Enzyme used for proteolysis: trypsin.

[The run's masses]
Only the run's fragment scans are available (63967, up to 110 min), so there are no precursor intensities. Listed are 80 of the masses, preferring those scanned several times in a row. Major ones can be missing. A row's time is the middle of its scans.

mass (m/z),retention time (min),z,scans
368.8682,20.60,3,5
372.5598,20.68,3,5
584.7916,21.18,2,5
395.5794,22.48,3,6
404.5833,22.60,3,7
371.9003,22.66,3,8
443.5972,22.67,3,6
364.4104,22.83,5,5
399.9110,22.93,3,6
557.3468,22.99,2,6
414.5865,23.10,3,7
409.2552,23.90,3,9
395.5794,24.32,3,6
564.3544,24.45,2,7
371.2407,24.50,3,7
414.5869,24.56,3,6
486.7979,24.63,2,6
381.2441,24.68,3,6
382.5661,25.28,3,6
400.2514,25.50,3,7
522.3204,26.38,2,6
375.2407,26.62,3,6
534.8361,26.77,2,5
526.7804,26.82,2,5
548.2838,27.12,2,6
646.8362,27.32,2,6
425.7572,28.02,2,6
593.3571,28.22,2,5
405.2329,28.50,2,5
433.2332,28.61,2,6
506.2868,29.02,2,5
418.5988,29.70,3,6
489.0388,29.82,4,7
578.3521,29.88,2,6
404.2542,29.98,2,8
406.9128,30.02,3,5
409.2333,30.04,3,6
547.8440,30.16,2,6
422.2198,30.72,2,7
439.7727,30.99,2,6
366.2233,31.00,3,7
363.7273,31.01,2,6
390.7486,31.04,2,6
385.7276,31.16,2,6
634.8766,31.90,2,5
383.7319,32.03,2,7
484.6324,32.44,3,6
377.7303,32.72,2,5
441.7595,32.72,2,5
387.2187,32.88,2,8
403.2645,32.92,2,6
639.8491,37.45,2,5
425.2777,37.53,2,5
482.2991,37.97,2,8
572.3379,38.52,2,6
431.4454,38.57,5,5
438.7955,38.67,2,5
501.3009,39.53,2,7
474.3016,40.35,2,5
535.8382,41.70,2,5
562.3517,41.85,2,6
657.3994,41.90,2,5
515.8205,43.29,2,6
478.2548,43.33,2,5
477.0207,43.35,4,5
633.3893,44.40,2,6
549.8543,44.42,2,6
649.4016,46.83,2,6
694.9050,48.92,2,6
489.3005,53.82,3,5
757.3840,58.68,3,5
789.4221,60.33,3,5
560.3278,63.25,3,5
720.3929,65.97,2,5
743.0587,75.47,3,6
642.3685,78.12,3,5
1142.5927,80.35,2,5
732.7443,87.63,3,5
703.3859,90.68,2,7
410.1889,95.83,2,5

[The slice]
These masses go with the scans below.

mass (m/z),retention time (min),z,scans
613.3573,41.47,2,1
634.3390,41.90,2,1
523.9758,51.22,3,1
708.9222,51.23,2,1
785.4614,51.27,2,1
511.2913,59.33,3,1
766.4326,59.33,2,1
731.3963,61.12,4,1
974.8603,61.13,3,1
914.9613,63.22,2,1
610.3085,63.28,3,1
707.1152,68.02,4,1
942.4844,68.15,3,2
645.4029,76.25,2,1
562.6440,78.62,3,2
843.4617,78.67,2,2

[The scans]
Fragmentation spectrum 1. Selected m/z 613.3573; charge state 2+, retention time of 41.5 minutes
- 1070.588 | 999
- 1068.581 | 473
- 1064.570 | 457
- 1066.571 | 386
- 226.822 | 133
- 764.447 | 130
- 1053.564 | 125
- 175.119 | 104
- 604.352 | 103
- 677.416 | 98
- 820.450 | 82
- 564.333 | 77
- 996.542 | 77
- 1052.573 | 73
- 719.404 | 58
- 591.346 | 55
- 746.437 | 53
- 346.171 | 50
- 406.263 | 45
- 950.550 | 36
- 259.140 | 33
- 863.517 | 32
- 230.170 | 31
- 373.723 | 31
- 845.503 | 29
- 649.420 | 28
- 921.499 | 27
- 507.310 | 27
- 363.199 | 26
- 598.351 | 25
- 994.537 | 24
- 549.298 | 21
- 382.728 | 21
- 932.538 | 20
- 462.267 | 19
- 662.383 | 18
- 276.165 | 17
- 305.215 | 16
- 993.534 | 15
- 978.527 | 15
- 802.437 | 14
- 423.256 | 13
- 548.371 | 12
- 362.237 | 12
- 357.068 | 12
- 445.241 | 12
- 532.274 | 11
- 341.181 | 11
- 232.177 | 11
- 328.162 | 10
Candidate sequences:
* [TMTpro]-TTGISVSTR, confident, 99%
Annotation:
| m/z | ion |
|---|---|
| 175.119 | y1 |
| 259.140 | y2-17 |
| 276.165 | y2 |
| 305.215 | cleaved tag |
| 346.171 | y3-17 |
| 363.199 | y3 |
| 406.263 | b1 |
| 445.241 | y4-17 |
| 462.267 | y4 |
| 507.310 | b2 |
| 532.274 | y5-17 |
| 549.298 | y5 |
| 564.333 | b3 |
| 604.352 | precursor-18^2 |
| 649.420 | a4 |
| 662.383 | y6 |
| 677.416 | b4 |
| 719.404 | y7 |
| 746.437 | b5-18 |
| 764.447 | b5 |
| 802.437 | y8-18 |
| 820.450 | y8 |
| 845.503 | b6-18 |
| 863.517 | b6 |
| 932.538 | b7-18 |
| 950.550 | b7 |

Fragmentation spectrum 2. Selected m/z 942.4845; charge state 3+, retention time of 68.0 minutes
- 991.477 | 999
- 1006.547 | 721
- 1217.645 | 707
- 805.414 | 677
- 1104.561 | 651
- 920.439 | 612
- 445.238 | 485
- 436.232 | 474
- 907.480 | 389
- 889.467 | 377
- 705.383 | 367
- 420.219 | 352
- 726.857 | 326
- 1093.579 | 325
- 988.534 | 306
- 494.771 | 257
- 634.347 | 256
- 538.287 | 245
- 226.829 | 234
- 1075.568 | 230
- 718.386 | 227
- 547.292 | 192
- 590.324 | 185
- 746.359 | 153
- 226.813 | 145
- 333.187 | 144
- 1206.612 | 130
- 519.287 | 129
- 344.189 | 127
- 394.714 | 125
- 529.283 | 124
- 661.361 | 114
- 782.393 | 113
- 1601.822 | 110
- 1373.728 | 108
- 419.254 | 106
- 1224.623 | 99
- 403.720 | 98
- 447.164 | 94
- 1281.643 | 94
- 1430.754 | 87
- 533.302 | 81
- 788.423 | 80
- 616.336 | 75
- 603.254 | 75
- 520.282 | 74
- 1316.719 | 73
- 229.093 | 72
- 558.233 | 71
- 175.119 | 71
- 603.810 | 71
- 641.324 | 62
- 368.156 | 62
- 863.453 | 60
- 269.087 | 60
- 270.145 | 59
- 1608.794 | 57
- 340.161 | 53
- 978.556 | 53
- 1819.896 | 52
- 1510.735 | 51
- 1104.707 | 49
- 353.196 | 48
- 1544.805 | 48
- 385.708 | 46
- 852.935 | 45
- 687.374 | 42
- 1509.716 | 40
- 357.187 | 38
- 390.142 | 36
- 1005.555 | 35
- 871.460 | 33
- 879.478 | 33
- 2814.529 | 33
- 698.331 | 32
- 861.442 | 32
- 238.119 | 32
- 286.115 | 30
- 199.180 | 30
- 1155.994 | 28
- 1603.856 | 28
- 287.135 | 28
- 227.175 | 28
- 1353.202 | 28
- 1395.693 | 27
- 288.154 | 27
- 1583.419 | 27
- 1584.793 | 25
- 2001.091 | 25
Candidate sequences:
* [TMTpro]-NGGTATTVSMGNGGVLLADSGAAVSGTR, confident, 99%
Annotation:
| m/z | ion |
|---|---|
| 175.119 | y1 |
| 199.180 | internal-LL-28 |
| 227.175 | internal-LL |
| 229.093 | internal-GNG |
| 270.145 | internal-TVS-18 |
| 286.115 | internal-GNGG |
| 287.135 | internal-GGTA |
| 288.154 | internal-TVS |
| 333.187 | y3 |
| 390.142 | internal-SMGN |
| 419.254 | b1 |
| 420.219 | y4 |
| 519.287 | y5 |
| 533.302 | b3 |
| 590.324 | y6 |
| 616.336 | b4-18 |
| 634.347 | b4 |
| 661.361 | y7 |
| 687.374 | y15^2 |
| 705.383 | b5 |
| 718.386 | y8 |
| 788.423 | b6-18 |
| 805.414 | y9 |
| 879.478 | a7 |
| 889.467 | b7-18 |
| 907.480 | b7 |
| 920.439 | y10 |
| 978.556 | a8 |
| 988.534 | b8-18 |
| 991.477 | y11 |
| 1006.547 | b8 |
| 1075.568 | b9-18 |
| 1093.579 | b9 |
| 1104.561 | y12 |
| 1206.612 | b10-18 |
| 1217.645 | y13 |
| 1224.623 | b10 |
| 1281.643 | b11 |
| 1316.719 | y14 |
| 1373.728 | y15 |
| 1395.693 | b12 |
| 1430.754 | y16 |
| 1509.716 | b14 |
| 1544.805 | y17 |
| 1584.793 | y18-17 |
| 1601.822 | y18 |
| 1608.794 | b15 |
| 1819.896 | y20 |

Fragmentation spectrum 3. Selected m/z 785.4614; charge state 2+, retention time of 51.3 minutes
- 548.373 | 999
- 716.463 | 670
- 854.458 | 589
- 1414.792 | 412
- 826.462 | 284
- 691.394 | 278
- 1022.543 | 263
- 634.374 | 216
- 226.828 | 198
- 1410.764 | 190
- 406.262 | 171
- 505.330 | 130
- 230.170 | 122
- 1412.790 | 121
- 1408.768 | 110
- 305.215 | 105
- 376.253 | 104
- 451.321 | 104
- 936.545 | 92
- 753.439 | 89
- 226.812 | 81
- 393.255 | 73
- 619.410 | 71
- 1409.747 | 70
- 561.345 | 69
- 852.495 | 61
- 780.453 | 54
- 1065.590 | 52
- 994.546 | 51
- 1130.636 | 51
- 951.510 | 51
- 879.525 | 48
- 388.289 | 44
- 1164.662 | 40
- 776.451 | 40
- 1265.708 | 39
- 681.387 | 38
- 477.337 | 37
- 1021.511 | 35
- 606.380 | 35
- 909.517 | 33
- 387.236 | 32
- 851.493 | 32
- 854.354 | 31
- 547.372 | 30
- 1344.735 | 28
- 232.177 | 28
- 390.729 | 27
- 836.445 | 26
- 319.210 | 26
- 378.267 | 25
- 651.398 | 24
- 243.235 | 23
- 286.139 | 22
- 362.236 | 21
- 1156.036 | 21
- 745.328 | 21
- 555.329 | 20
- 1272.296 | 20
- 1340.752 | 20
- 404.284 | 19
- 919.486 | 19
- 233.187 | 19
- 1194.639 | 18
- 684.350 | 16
Candidate sequences:
* [TMTpro]-TVEGYPAPK[TMTpro], confident, 99%
Annotation:
| m/z | ion |
|---|---|
| 286.139 | internal-VEG |
| 305.215 | cleaved tag |
| 378.267 | a1 |
| 406.262 | b1 |
| 451.321 | y1 |
| 477.337 | a2 |
| 505.330 | b2 |
| 548.373 | y2 |
| 606.380 | a3 |
| 619.410 | y3 |
| 634.374 | b3 |
| 691.394 | b4 |
| 716.463 | y4 |
| 776.451 | precursor-18^2 |
| 826.462 | a5 |
| 836.445 | b5-18 |
| 854.458 | b5 |
| 879.525 | y5 |
| 936.545 | y6 |
| 951.510 | b6 |
| 994.546 | a7 |
| 1022.543 | b7 |
| 1065.590 | y7 |
| 1164.662 | y8 |

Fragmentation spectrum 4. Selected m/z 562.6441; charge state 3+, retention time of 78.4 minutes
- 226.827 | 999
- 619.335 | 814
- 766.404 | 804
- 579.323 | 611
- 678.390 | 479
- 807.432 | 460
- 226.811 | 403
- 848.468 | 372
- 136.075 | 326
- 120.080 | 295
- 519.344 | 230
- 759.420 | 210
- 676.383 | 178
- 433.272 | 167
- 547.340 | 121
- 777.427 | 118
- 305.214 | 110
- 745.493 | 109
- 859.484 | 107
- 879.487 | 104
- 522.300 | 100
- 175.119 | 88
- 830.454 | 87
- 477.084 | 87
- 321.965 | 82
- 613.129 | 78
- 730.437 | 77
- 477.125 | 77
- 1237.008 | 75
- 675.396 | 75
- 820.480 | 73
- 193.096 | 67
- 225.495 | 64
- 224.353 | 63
Candidate sequences:
* [TMTpro]-QADFIEVGYALR, confident, 99%
Annotation:
| m/z | ion |
|---|---|
| 120.080 | Imm-F |
| 136.075 | Imm-Y |
| 175.119 | y1 |
| 305.214 | cleaved tag |
| 433.272 | b1 |
| 522.300 | y4 |
| 579.323 | y5 |
| 619.335 | b3 |
| 678.390 | y6 |
| 766.404 | b4 |
| 807.432 | y7 |
| 879.487 | b5 |

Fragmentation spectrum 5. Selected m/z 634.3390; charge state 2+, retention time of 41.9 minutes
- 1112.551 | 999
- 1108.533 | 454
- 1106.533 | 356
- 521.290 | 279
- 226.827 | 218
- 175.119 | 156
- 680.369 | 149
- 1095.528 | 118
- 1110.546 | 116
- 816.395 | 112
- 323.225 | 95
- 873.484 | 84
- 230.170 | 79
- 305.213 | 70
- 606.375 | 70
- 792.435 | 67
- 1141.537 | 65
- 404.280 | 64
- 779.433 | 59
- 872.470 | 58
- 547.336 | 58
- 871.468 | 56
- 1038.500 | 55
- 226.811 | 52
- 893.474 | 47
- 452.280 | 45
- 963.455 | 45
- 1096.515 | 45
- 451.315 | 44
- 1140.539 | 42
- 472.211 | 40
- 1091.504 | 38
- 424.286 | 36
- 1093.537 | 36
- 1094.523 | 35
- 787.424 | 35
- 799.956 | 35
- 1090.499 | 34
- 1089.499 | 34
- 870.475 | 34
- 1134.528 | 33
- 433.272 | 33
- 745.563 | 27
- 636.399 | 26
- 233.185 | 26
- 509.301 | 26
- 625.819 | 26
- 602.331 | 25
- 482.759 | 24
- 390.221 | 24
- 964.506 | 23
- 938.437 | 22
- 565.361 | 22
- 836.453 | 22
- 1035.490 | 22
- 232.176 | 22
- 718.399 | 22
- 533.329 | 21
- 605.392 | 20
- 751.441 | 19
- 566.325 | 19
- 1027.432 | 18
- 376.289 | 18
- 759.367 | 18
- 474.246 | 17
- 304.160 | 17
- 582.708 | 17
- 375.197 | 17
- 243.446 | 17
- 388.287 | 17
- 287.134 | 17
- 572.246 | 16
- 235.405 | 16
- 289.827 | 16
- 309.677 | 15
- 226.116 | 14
Candidate sequences:
* [TMTpro]-FGGNVNAER, confident, 99%
Annotation:
| m/z | ion |
|---|---|
| 175.119 | y1 |
| 287.134 | y2-17 |
| 304.160 | y2 |
| 305.213 | cleaved tag |
| 375.197 | y3 |
| 424.286 | a1 |
| 452.280 | b1 |
| 472.211 | y4-17 |
| 509.301 | b2 |
| 566.325 | b3 |
| 625.819 | precursor-17^2 |
| 680.369 | b4 |
| 751.441 | a5 |
| 759.367 | y7 |
| 779.433 | b5 |
| 816.395 | y8 |
| 893.474 | b6 |
| 964.506 | b7 |
| 1093.537 | b8 |

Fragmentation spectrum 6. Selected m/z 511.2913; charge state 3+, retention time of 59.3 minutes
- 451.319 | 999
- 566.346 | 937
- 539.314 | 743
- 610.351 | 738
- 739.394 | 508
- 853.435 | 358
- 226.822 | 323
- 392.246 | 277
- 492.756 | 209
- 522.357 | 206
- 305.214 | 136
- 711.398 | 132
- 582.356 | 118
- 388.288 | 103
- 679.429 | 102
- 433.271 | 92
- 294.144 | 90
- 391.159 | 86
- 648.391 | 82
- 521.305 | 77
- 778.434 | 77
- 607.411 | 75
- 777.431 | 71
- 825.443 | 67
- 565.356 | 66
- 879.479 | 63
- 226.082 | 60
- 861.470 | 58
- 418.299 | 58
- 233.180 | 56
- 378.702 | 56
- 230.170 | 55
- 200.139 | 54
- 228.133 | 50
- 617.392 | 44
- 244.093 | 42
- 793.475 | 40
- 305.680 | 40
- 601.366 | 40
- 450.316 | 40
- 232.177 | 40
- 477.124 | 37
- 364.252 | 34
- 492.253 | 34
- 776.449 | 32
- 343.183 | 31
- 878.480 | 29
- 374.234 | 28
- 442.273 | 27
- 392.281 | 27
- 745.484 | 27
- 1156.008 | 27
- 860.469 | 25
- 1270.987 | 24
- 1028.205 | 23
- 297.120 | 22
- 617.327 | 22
Candidate sequences:
* [TMTpro]-SFAENLDK[TMTpro], confident, 99%
Annotation:
| m/z | ion |
|---|---|
| 200.139 | internal-NL-28 |
| 226.082 | internal-EN-18 |
| 228.133 | internal-NL |
| 244.093 | internal-EN |
| 305.214 | cleaved tag |
| 364.252 | a1 |
| 392.246 | b1 |
| 451.319 | y1 |
| 521.305 | b2-18 |
| 539.314 | b2 |
| 566.346 | y2 |
| 582.356 | a3 |
| 610.351 | b3 |
| 679.429 | y3 |
| 711.398 | a4 |
| 739.394 | b4 |
| 776.449 | y4-17 |
| 793.475 | y4 |
| 825.443 | a5 |
| 853.435 | b5 |

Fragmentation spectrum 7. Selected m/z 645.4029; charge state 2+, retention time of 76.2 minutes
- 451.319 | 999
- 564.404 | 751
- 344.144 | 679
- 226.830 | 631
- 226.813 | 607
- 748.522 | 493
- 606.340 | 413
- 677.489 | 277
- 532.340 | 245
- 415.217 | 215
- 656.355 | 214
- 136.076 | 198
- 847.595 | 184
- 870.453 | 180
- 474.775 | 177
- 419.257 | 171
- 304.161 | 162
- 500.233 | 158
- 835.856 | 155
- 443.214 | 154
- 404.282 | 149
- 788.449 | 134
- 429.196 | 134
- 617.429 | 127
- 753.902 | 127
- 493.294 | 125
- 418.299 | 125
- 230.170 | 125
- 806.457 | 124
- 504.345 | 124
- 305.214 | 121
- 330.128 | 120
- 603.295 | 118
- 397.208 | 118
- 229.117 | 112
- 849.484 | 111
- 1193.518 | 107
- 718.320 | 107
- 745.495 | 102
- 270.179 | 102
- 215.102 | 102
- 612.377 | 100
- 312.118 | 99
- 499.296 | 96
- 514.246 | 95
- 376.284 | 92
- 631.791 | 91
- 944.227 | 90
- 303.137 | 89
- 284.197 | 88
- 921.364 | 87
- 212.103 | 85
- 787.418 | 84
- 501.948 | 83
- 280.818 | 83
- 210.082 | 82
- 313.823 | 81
Candidate sequences:
* LDDVVALIK[TMTpro], confident, 99%
Annotation:
| m/z | ion |
|---|---|
| 229.117 | b2 |
| 270.179 | internal-VVA |
| 284.197 | internal-VAL |
| 305.214 | cleaved tag |
| 330.128 | internal-DDV |
| 344.144 | b3 |
| 415.217 | a4 |
| 429.196 | internal-DDVV |
| 443.214 | b4 |
| 451.319 | y1 |
| 564.404 | y2 |
| 677.489 | y3 |
| 748.522 | y4 |
| 847.595 | y5 |

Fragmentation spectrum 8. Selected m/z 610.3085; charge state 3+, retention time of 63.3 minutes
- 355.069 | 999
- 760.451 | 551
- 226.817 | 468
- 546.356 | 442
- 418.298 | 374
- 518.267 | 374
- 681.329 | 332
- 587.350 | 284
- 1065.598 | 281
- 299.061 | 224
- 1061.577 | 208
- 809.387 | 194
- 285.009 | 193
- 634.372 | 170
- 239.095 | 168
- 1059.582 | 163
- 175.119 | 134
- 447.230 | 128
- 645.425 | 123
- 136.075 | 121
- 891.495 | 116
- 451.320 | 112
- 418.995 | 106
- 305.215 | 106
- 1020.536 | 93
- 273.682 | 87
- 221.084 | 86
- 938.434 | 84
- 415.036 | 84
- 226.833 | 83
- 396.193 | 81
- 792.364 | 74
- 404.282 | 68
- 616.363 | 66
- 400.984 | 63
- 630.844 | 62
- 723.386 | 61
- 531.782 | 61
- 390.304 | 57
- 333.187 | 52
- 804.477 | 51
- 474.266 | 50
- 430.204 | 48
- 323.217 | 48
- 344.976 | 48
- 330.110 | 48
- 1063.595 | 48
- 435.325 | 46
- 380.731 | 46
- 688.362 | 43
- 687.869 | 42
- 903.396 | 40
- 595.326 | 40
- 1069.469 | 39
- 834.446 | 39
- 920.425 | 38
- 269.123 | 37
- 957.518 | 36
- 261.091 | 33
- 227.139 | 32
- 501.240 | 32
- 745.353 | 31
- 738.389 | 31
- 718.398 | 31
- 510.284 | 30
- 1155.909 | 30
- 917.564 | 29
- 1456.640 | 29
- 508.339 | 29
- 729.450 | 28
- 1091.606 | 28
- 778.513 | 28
Candidate sequences:
* [TMTpro]-IQVDMEQYANTGR, confident, 99%
Annotation:
| m/z | ion |
|---|---|
| 136.075 | Imm-Y |
| 175.119 | y1 |
| 305.215 | cleaved tag |
| 333.187 | y3 |
| 390.304 | a1 |
| 396.193 | y7-18^2 |
| 418.298 | b1 |
| 430.204 | y4-17 |
| 447.230 | y4 |
| 501.240 | y5-17 |
| 518.267 | y5 |
| 546.356 | b2 |
| 645.425 | b3 |
| 681.329 | y6 |
| 760.451 | b4 |
| 792.364 | y7-17 |
| 809.387 | y7 |
| 891.495 | b5 |
| 920.425 | y8-18 |
| 938.434 | y8 |
| 1020.536 | b6 |
| 1069.469 | y9 |
Another precursor seems to contribute: [TMTpro]-TIDLGLER/2 at m/z 610.86, with y4 474.266, y5 587.350, b3 634.372, b5 804.477, b6 917.564

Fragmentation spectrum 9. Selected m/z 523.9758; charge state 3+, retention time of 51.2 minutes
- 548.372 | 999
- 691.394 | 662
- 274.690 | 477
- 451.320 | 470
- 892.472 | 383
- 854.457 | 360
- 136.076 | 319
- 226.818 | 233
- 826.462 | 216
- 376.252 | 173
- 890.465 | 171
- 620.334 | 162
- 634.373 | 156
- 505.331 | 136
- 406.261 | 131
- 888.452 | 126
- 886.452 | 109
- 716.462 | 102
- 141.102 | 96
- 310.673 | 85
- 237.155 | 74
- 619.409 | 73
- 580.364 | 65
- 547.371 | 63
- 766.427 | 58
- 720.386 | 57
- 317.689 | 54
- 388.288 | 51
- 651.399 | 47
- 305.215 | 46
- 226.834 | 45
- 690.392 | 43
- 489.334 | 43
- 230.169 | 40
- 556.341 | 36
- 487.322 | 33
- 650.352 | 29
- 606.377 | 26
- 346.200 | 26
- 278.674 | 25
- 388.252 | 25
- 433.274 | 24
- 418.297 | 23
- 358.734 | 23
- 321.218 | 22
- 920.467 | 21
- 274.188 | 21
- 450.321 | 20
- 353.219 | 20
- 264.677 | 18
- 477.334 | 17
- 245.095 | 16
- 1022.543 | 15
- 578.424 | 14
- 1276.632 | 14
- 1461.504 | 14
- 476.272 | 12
Same neutral mass as scan 3, at another charge and at about the same time. The peaks in common include scan 3's b3, b4, b5, b7, y1, y2, y3 and y4.
Candidate sequences:
* [TMTpro]-TVEGYPAPK[TMTpro], confident, 99%
Annotation:
| m/z | ion |
|---|---|
| 136.076 | Imm-Y |
| 274.690 | y2^2 |
| 305.215 | cleaved tag |
| 358.734 | y4^2 |
| 406.261 | b1 |
| 451.320 | y1 |
| 477.334 | a2 |
| 487.322 | b2-18 |
| 505.331 | b2 |
| 548.372 | y2 |
| 606.377 | a3 |
| 619.409 | y3 |
| 634.373 | b3 |
| 691.394 | b4 |
| 716.462 | y4 |
| 826.462 | a5 |
| 854.457 | b5 |
| 1022.543 | b7 |

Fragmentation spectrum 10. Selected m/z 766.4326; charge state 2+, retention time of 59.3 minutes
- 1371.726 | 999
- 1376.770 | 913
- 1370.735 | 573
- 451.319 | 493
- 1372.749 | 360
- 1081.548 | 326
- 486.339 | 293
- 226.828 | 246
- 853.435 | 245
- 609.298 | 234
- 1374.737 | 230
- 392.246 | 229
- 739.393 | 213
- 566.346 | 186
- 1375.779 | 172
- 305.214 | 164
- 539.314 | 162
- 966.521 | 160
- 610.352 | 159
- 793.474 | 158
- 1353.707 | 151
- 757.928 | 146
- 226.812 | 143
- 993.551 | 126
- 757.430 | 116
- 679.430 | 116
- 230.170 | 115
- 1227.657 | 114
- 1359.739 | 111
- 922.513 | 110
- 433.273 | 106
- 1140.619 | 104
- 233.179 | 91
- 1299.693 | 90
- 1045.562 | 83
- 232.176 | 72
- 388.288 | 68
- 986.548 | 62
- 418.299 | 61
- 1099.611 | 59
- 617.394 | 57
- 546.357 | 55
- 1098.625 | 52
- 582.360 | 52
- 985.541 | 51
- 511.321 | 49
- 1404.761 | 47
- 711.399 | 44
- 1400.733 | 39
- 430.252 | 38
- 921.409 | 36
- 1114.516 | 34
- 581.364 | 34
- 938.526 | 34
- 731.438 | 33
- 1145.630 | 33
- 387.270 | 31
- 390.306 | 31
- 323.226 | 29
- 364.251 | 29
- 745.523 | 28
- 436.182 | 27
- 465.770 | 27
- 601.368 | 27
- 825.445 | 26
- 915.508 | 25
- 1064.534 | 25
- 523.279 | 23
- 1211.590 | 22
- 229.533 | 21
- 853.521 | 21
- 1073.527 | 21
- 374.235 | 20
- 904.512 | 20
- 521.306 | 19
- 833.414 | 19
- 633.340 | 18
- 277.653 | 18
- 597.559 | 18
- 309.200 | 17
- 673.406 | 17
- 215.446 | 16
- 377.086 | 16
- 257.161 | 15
Same neutral mass as scan 6, at another charge and at about the same time. Shared peaks include that scan's b2, b3, b4, b5, y1, y2, y3 and y4.
Candidate sequences:
* [TMTpro]-SFAENLDK[TMTpro], confident, 99%
Annotation:
| m/z | ion |
|---|---|
| 305.214 | cleaved tag |
| 364.251 | a1 |
| 392.246 | b1 |
| 451.319 | y1 |
| 511.321 | a2 |
| 521.306 | b2-18 |
| 539.314 | b2 |
| 566.346 | y2 |
| 582.360 | a3 |
| 610.352 | b3 |
| 679.430 | y3 |
| 711.399 | a4 |
| 739.393 | b4 |
| 757.430 | precursor-18^2 |
| 757.928 | precursor-18^2 isotope |
| 793.474 | y4 |
| 825.445 | a5 |
| 853.435 | b5 |
| 904.512 | y5-18 |
| 922.513 | y5 |
| 938.526 | a6 |
| 966.521 | b6 |
| 993.551 | y6 |
| 1081.548 | b7 |
| 1140.619 | y7 |
Another precursor seems to contribute: [TMTpro]-QLANQADVLVR/2 at m/z 765.95, with y3 387.270, y4 486.339, b2 546.357, y5 601.368, b3 617.394, b4 731.438, y9 985.541, b7 1045.562, y10 1098.625

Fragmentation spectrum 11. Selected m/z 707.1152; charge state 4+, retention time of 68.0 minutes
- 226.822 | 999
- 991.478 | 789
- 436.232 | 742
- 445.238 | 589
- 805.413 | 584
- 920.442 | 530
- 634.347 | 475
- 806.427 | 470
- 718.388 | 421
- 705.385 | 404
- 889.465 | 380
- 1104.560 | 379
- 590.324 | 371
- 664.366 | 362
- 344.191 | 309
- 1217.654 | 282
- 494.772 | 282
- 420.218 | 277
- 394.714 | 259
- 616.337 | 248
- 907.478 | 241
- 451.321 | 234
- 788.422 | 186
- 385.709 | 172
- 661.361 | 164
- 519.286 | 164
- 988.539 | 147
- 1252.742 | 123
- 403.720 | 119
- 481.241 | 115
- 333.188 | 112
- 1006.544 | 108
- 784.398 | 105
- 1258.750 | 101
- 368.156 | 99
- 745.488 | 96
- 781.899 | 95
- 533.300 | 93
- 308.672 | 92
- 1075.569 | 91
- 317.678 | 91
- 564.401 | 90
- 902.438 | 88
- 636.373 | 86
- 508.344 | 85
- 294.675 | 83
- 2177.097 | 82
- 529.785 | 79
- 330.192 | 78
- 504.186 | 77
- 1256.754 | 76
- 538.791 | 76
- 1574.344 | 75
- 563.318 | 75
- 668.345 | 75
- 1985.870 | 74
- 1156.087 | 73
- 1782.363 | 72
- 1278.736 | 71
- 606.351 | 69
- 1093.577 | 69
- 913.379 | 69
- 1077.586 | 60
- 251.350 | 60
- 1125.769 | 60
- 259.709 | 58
The same neutral mass as scan 2, at another charge and at about the same time. The peaks in common include that scan's y6, y7, y8, y9, y10, y11, y12 and y13.
Candidate sequences:
* [TMTpro]-NGGTATTVSMGNGGVLLADSGAAVSGTR, confident, 99%
Annotation:
| m/z | ion |
|---|---|
| 333.188 | y3 |
| 420.218 | y4 |
| 519.286 | y5 |
| 533.300 | b3 |
| 590.324 | y6 |
| 606.351 | a4 |
| 616.337 | b4-18 |
| 634.347 | b4 |
| 661.361 | y7 |
| 705.385 | b5 |
| 718.388 | y8 |
| 788.422 | b6-18 |
| 805.413 | y9 |
| 806.427 | b6 |
| 889.465 | b7-18 |
| 902.438 | y10-18 |
| 907.478 | b7 |
| 920.442 | y10 |
| 988.539 | b8-18 |
| 991.478 | y11 |
| 1006.544 | b8 |
| 1075.569 | b9-18 |
| 1093.577 | b9 |
| 1104.560 | y12 |
| 1217.654 | y13 |

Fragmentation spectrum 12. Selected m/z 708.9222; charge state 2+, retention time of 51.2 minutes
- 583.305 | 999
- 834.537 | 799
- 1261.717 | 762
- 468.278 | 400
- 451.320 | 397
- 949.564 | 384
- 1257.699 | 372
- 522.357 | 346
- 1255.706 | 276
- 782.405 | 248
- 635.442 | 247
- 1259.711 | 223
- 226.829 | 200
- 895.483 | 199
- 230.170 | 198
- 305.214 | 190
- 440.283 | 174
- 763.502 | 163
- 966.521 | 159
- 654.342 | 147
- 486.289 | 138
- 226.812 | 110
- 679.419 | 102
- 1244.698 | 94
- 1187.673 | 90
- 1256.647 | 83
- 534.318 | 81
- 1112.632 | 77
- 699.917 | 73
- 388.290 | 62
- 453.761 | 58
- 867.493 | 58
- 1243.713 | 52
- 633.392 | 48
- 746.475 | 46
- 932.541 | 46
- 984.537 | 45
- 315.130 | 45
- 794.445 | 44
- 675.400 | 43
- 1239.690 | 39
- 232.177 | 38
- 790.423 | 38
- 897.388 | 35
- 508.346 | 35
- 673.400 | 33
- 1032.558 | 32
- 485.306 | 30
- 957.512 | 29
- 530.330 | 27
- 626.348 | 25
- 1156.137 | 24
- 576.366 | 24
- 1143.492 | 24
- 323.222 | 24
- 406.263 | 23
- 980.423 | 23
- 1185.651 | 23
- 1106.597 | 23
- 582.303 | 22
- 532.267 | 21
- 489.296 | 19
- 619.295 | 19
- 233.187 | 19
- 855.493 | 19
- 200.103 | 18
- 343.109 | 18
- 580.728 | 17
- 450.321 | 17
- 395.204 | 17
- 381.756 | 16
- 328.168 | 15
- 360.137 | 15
Candidate sequences:
* [TMTpro]-YN[Deamidated]AQLAK[TMTpro], confident, 99%
Annotation:
| m/z | ion |
|---|---|
| 200.103 | internal-AQ |
| 305.214 | cleaved tag |
| 315.130 | internal-N[Deamidated]AQ |
| 440.283 | a1 |
| 451.320 | y1 |
| 468.278 | b1 |
| 522.357 | y2 |
| 583.305 | b2 |
| 626.348 | a3 |
| 635.442 | y3 |
| 654.342 | b3 |
| 699.917 | precursor-18^2 |
| 746.475 | y4-17 |
| 763.502 | y4 |
| 782.405 | b4 |
| 834.537 | y5 |
| 867.493 | a5 |
| 895.483 | b5 |
| 932.541 | y6-17 |
| 949.564 | y6 |
| 966.521 | b6 |

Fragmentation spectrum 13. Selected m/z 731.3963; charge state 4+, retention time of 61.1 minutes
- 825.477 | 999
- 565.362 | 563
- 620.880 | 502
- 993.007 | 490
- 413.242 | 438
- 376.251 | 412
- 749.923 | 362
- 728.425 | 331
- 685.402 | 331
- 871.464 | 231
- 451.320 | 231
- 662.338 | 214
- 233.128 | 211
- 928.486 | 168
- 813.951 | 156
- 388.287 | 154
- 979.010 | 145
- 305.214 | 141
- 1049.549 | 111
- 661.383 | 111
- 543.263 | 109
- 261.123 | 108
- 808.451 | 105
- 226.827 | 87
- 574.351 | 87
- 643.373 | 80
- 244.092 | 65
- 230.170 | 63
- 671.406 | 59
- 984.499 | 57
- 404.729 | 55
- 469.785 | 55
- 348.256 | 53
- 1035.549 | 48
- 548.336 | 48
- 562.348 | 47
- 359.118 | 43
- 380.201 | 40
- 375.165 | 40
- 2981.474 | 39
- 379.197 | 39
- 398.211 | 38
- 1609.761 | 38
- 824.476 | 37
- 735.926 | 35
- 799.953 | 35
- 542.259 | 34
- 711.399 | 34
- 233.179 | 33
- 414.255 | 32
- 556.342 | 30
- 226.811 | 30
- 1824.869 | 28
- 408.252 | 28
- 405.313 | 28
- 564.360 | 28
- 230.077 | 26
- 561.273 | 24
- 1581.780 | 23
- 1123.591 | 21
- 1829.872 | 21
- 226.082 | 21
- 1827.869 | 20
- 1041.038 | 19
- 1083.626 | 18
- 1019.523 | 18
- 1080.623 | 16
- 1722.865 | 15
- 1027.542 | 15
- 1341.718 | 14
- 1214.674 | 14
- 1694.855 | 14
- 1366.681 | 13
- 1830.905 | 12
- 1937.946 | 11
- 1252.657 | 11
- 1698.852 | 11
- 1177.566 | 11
Candidate sequences:
* [TMTpro]-APTSFK[TMTpro]EEQDNELPYNK[TMTpro], confident, 99%
Annotation:
| m/z | ion |
|---|---|
| 230.077 | internal-DN |
| 233.128 | internal-PY-28 |
| 244.092 | internal-QD |
| 261.123 | internal-PY |
| 305.214 | cleaved tag |
| 348.256 | a1 |
| 359.118 | internal-DNE |
| 375.165 | internal-PYN |
| 376.251 | b1 |
| 404.729 | y4-17^2 |
| 413.242 | y4^2 |
| 451.320 | y1 |
| 469.785 | y5^2 |
| 548.336 | y2-17 |
| 556.342 | b3-18 |
| 562.348 | internal-K[TMTpro]E |
| 565.362 | y2 |
| 574.351 | b3 |
| 620.880 | b6^2 |
| 643.373 | b4-18 |
| 661.383 | b4 |
| 685.402 | b7^2 |
| 711.399 | y3-17 |
| 728.425 | y3 |
| 749.923 | b8^2 |
| 808.451 | b5 |
| 813.951 | b9^2 |
| 825.477 | y4 |
| 871.464 | b10^2 |
| 928.486 | b11^2 |
| 984.499 | b12-17^2 |
| 993.007 | b12^2 |
| 1041.038 | b13-17^2 |
| 1049.549 | b13^2 |

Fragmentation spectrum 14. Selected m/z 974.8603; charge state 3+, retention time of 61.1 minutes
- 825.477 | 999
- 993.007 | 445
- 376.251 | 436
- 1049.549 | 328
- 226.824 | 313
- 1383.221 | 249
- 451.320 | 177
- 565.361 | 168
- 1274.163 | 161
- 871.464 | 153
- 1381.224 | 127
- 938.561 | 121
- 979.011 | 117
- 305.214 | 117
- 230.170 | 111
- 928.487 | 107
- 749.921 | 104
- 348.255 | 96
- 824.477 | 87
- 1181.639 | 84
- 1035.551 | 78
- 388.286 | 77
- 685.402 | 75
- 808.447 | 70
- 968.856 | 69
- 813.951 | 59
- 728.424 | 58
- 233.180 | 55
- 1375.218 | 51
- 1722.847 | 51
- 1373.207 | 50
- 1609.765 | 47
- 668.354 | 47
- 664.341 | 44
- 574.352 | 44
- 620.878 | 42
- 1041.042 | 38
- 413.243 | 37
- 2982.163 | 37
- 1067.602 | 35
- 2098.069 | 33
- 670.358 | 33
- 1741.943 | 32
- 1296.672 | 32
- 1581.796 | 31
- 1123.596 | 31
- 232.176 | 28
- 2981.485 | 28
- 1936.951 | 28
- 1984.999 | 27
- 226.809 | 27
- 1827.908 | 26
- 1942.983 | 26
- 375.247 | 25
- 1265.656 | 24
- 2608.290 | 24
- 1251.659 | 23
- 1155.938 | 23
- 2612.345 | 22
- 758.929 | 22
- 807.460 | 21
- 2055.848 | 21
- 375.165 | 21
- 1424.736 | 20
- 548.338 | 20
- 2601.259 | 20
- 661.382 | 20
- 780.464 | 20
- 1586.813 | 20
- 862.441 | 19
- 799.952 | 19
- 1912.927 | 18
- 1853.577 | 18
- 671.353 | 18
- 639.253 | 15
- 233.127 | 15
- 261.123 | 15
Same neutral mass as scan 13, in a different charge state and at about the same time. Recurring here: scan 13's b11^2, b12^2, b13^2, y1, y2, y3, y4 and y4^2.
Candidate sequences:
* [TMTpro]-APTSFK[TMTpro]EEQDNELPYNK[TMTpro], confident, 99%
Annotation:
| m/z | ion |
|---|---|
| 233.127 | internal-PY-28 |
| 261.123 | internal-PY |
| 305.214 | cleaved tag |
| 348.255 | a1 |
| 375.165 | internal-PYN |
| 376.251 | b1 |
| 413.243 | y4^2 |
| 451.320 | y1 |
| 548.338 | y2-17 |
| 565.361 | y2 |
| 574.352 | b3 |
| 620.878 | b6^2 |
| 661.382 | b4 |
| 685.402 | b7^2 |
| 728.424 | y3 |
| 749.921 | b8^2 |
| 808.447 | b5 |
| 813.951 | b9^2 |
| 825.477 | y4 |
| 871.464 | b10^2 |
| 928.487 | b11^2 |
| 938.561 | y5 |
| 968.856 | precursor-18^3 |
| 993.007 | b12^2 |
| 1041.042 | b13-17^2 |
| 1049.549 | b13^2 |
| 1067.602 | y6 |
| 1181.639 | y7 |
| 1265.656 | y16-17^2 |
| 1274.163 | y16^2 |
| 1296.672 | y8 |
| 1424.736 | y9 |
| 1984.999 | b12 |

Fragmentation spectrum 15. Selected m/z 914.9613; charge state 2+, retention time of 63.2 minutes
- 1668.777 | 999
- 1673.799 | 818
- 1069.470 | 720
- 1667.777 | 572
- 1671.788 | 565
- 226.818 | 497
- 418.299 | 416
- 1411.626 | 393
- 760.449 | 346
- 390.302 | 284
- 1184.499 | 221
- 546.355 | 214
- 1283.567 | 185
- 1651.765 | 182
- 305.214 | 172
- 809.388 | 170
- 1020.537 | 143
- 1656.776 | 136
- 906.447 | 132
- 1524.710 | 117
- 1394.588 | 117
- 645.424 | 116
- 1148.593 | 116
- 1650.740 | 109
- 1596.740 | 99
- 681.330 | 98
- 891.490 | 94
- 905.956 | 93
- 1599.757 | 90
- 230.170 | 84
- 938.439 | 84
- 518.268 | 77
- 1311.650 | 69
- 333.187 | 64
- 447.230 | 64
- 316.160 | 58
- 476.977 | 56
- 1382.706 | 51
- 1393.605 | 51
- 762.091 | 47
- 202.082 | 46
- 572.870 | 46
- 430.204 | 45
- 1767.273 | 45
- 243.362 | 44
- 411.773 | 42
Same neutral mass as scan 8, in a different charge state and at about the same time. Shared peaks include scan 8's b6, y3, y4, y5, y6, y7, y8 and y9.
Candidate sequences:
* [TMTpro]-IQVDMEQYANTGR, confident, 99%
Annotation:
| m/z | ion |
|---|---|
| 305.214 | cleaved tag |
| 316.160 | y3-17 |
| 333.187 | y3 |
| 390.302 | a1 |
| 418.299 | b1 |
| 430.204 | y4-17 |
| 447.230 | y4 |
| 518.268 | y5 |
| 546.355 | b2 |
| 645.424 | b3 |
| 681.330 | y6 |
| 760.449 | b4 |
| 809.388 | y7 |
| 891.490 | b5 |
| 905.956 | precursor-18^2 |
| 906.447 | precursor-17^2 |
| 938.439 | y8 |
| 1020.537 | b6 |
| 1069.470 | y9 |
| 1148.593 | b7 |
| 1184.499 | y10 |
| 1283.567 | y11 |
| 1311.650 | b8 |
| 1393.605 | y12-18 |
| 1394.588 | y12-17 |
| 1411.626 | y12 |

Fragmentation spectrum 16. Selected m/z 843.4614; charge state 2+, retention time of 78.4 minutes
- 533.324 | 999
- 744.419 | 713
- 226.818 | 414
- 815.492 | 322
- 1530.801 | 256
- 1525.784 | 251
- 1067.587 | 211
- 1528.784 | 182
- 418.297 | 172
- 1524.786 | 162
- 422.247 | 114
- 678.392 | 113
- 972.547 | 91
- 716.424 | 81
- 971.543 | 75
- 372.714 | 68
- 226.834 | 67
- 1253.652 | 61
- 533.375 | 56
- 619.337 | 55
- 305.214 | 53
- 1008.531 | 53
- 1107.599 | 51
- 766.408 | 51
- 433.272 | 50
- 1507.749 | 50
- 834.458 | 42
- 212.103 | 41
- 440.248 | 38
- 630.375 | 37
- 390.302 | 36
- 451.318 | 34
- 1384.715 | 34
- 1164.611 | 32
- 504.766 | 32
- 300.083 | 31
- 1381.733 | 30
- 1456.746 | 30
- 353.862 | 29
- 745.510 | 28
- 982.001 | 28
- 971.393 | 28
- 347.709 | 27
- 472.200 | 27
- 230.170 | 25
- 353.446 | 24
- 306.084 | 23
Same neutral mass as scan 4, in a different charge state and at about the same time. The peaks in common include scan 4's b1, b3, b4 and y6.
Candidate sequences:
* [TMTpro]-QADFIEVGYALR, fairly confident, 90%
Annotation:
| m/z | ion |
|---|---|
| 305.214 | cleaved tag |
| 433.272 | b1 |
| 619.337 | b3 |
| 678.392 | y6 |
| 766.408 | b4 |
| 834.458 | precursor-18^2 |
| 1008.531 | b6 |
| 1067.587 | y9 |
| 1107.599 | b7 |
| 1164.611 | b8 |
| 1253.652 | y11 |

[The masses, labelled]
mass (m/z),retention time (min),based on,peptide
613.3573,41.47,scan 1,[TMTpro]-TTGISVSTR
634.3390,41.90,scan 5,[TMTpro]-FGGNVNAER
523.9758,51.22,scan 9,[TMTpro]-TVEGYPAPK[TMTpro]
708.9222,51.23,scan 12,[TMTpro]-YN[Deamidated]AQLAK[TMTpro]
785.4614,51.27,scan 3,[TMTpro]-TVEGYPAPK[TMTpro]
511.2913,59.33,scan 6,[TMTpro]-SFAENLDK[TMTpro]
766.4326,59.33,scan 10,[TMTpro]-SFAENLDK[TMTpro]
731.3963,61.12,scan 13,[TMTpro]-APTSFK[TMTpro]EEQDNELPYNK[TMTpro]
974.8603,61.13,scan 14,[TMTpro]-APTSFK[TMTpro]EEQDNELPYNK[TMTpro]
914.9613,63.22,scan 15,[TMTpro]-IQVDMEQYANTGR
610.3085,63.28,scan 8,[TMTpro]-IQVDMEQYANTGR
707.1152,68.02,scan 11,[TMTpro]-NGGTATTVSMGNGGVLLADSGAAVSGTR
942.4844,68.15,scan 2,[TMTpro]-NGGTATTVSMGNGGVLLADSGAAVSGTR
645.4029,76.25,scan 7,LDDVVALIK[TMTpro]
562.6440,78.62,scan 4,[TMTpro]-QADFIEVGYALR
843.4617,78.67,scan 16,[TMTpro]-QADFIEVGYALR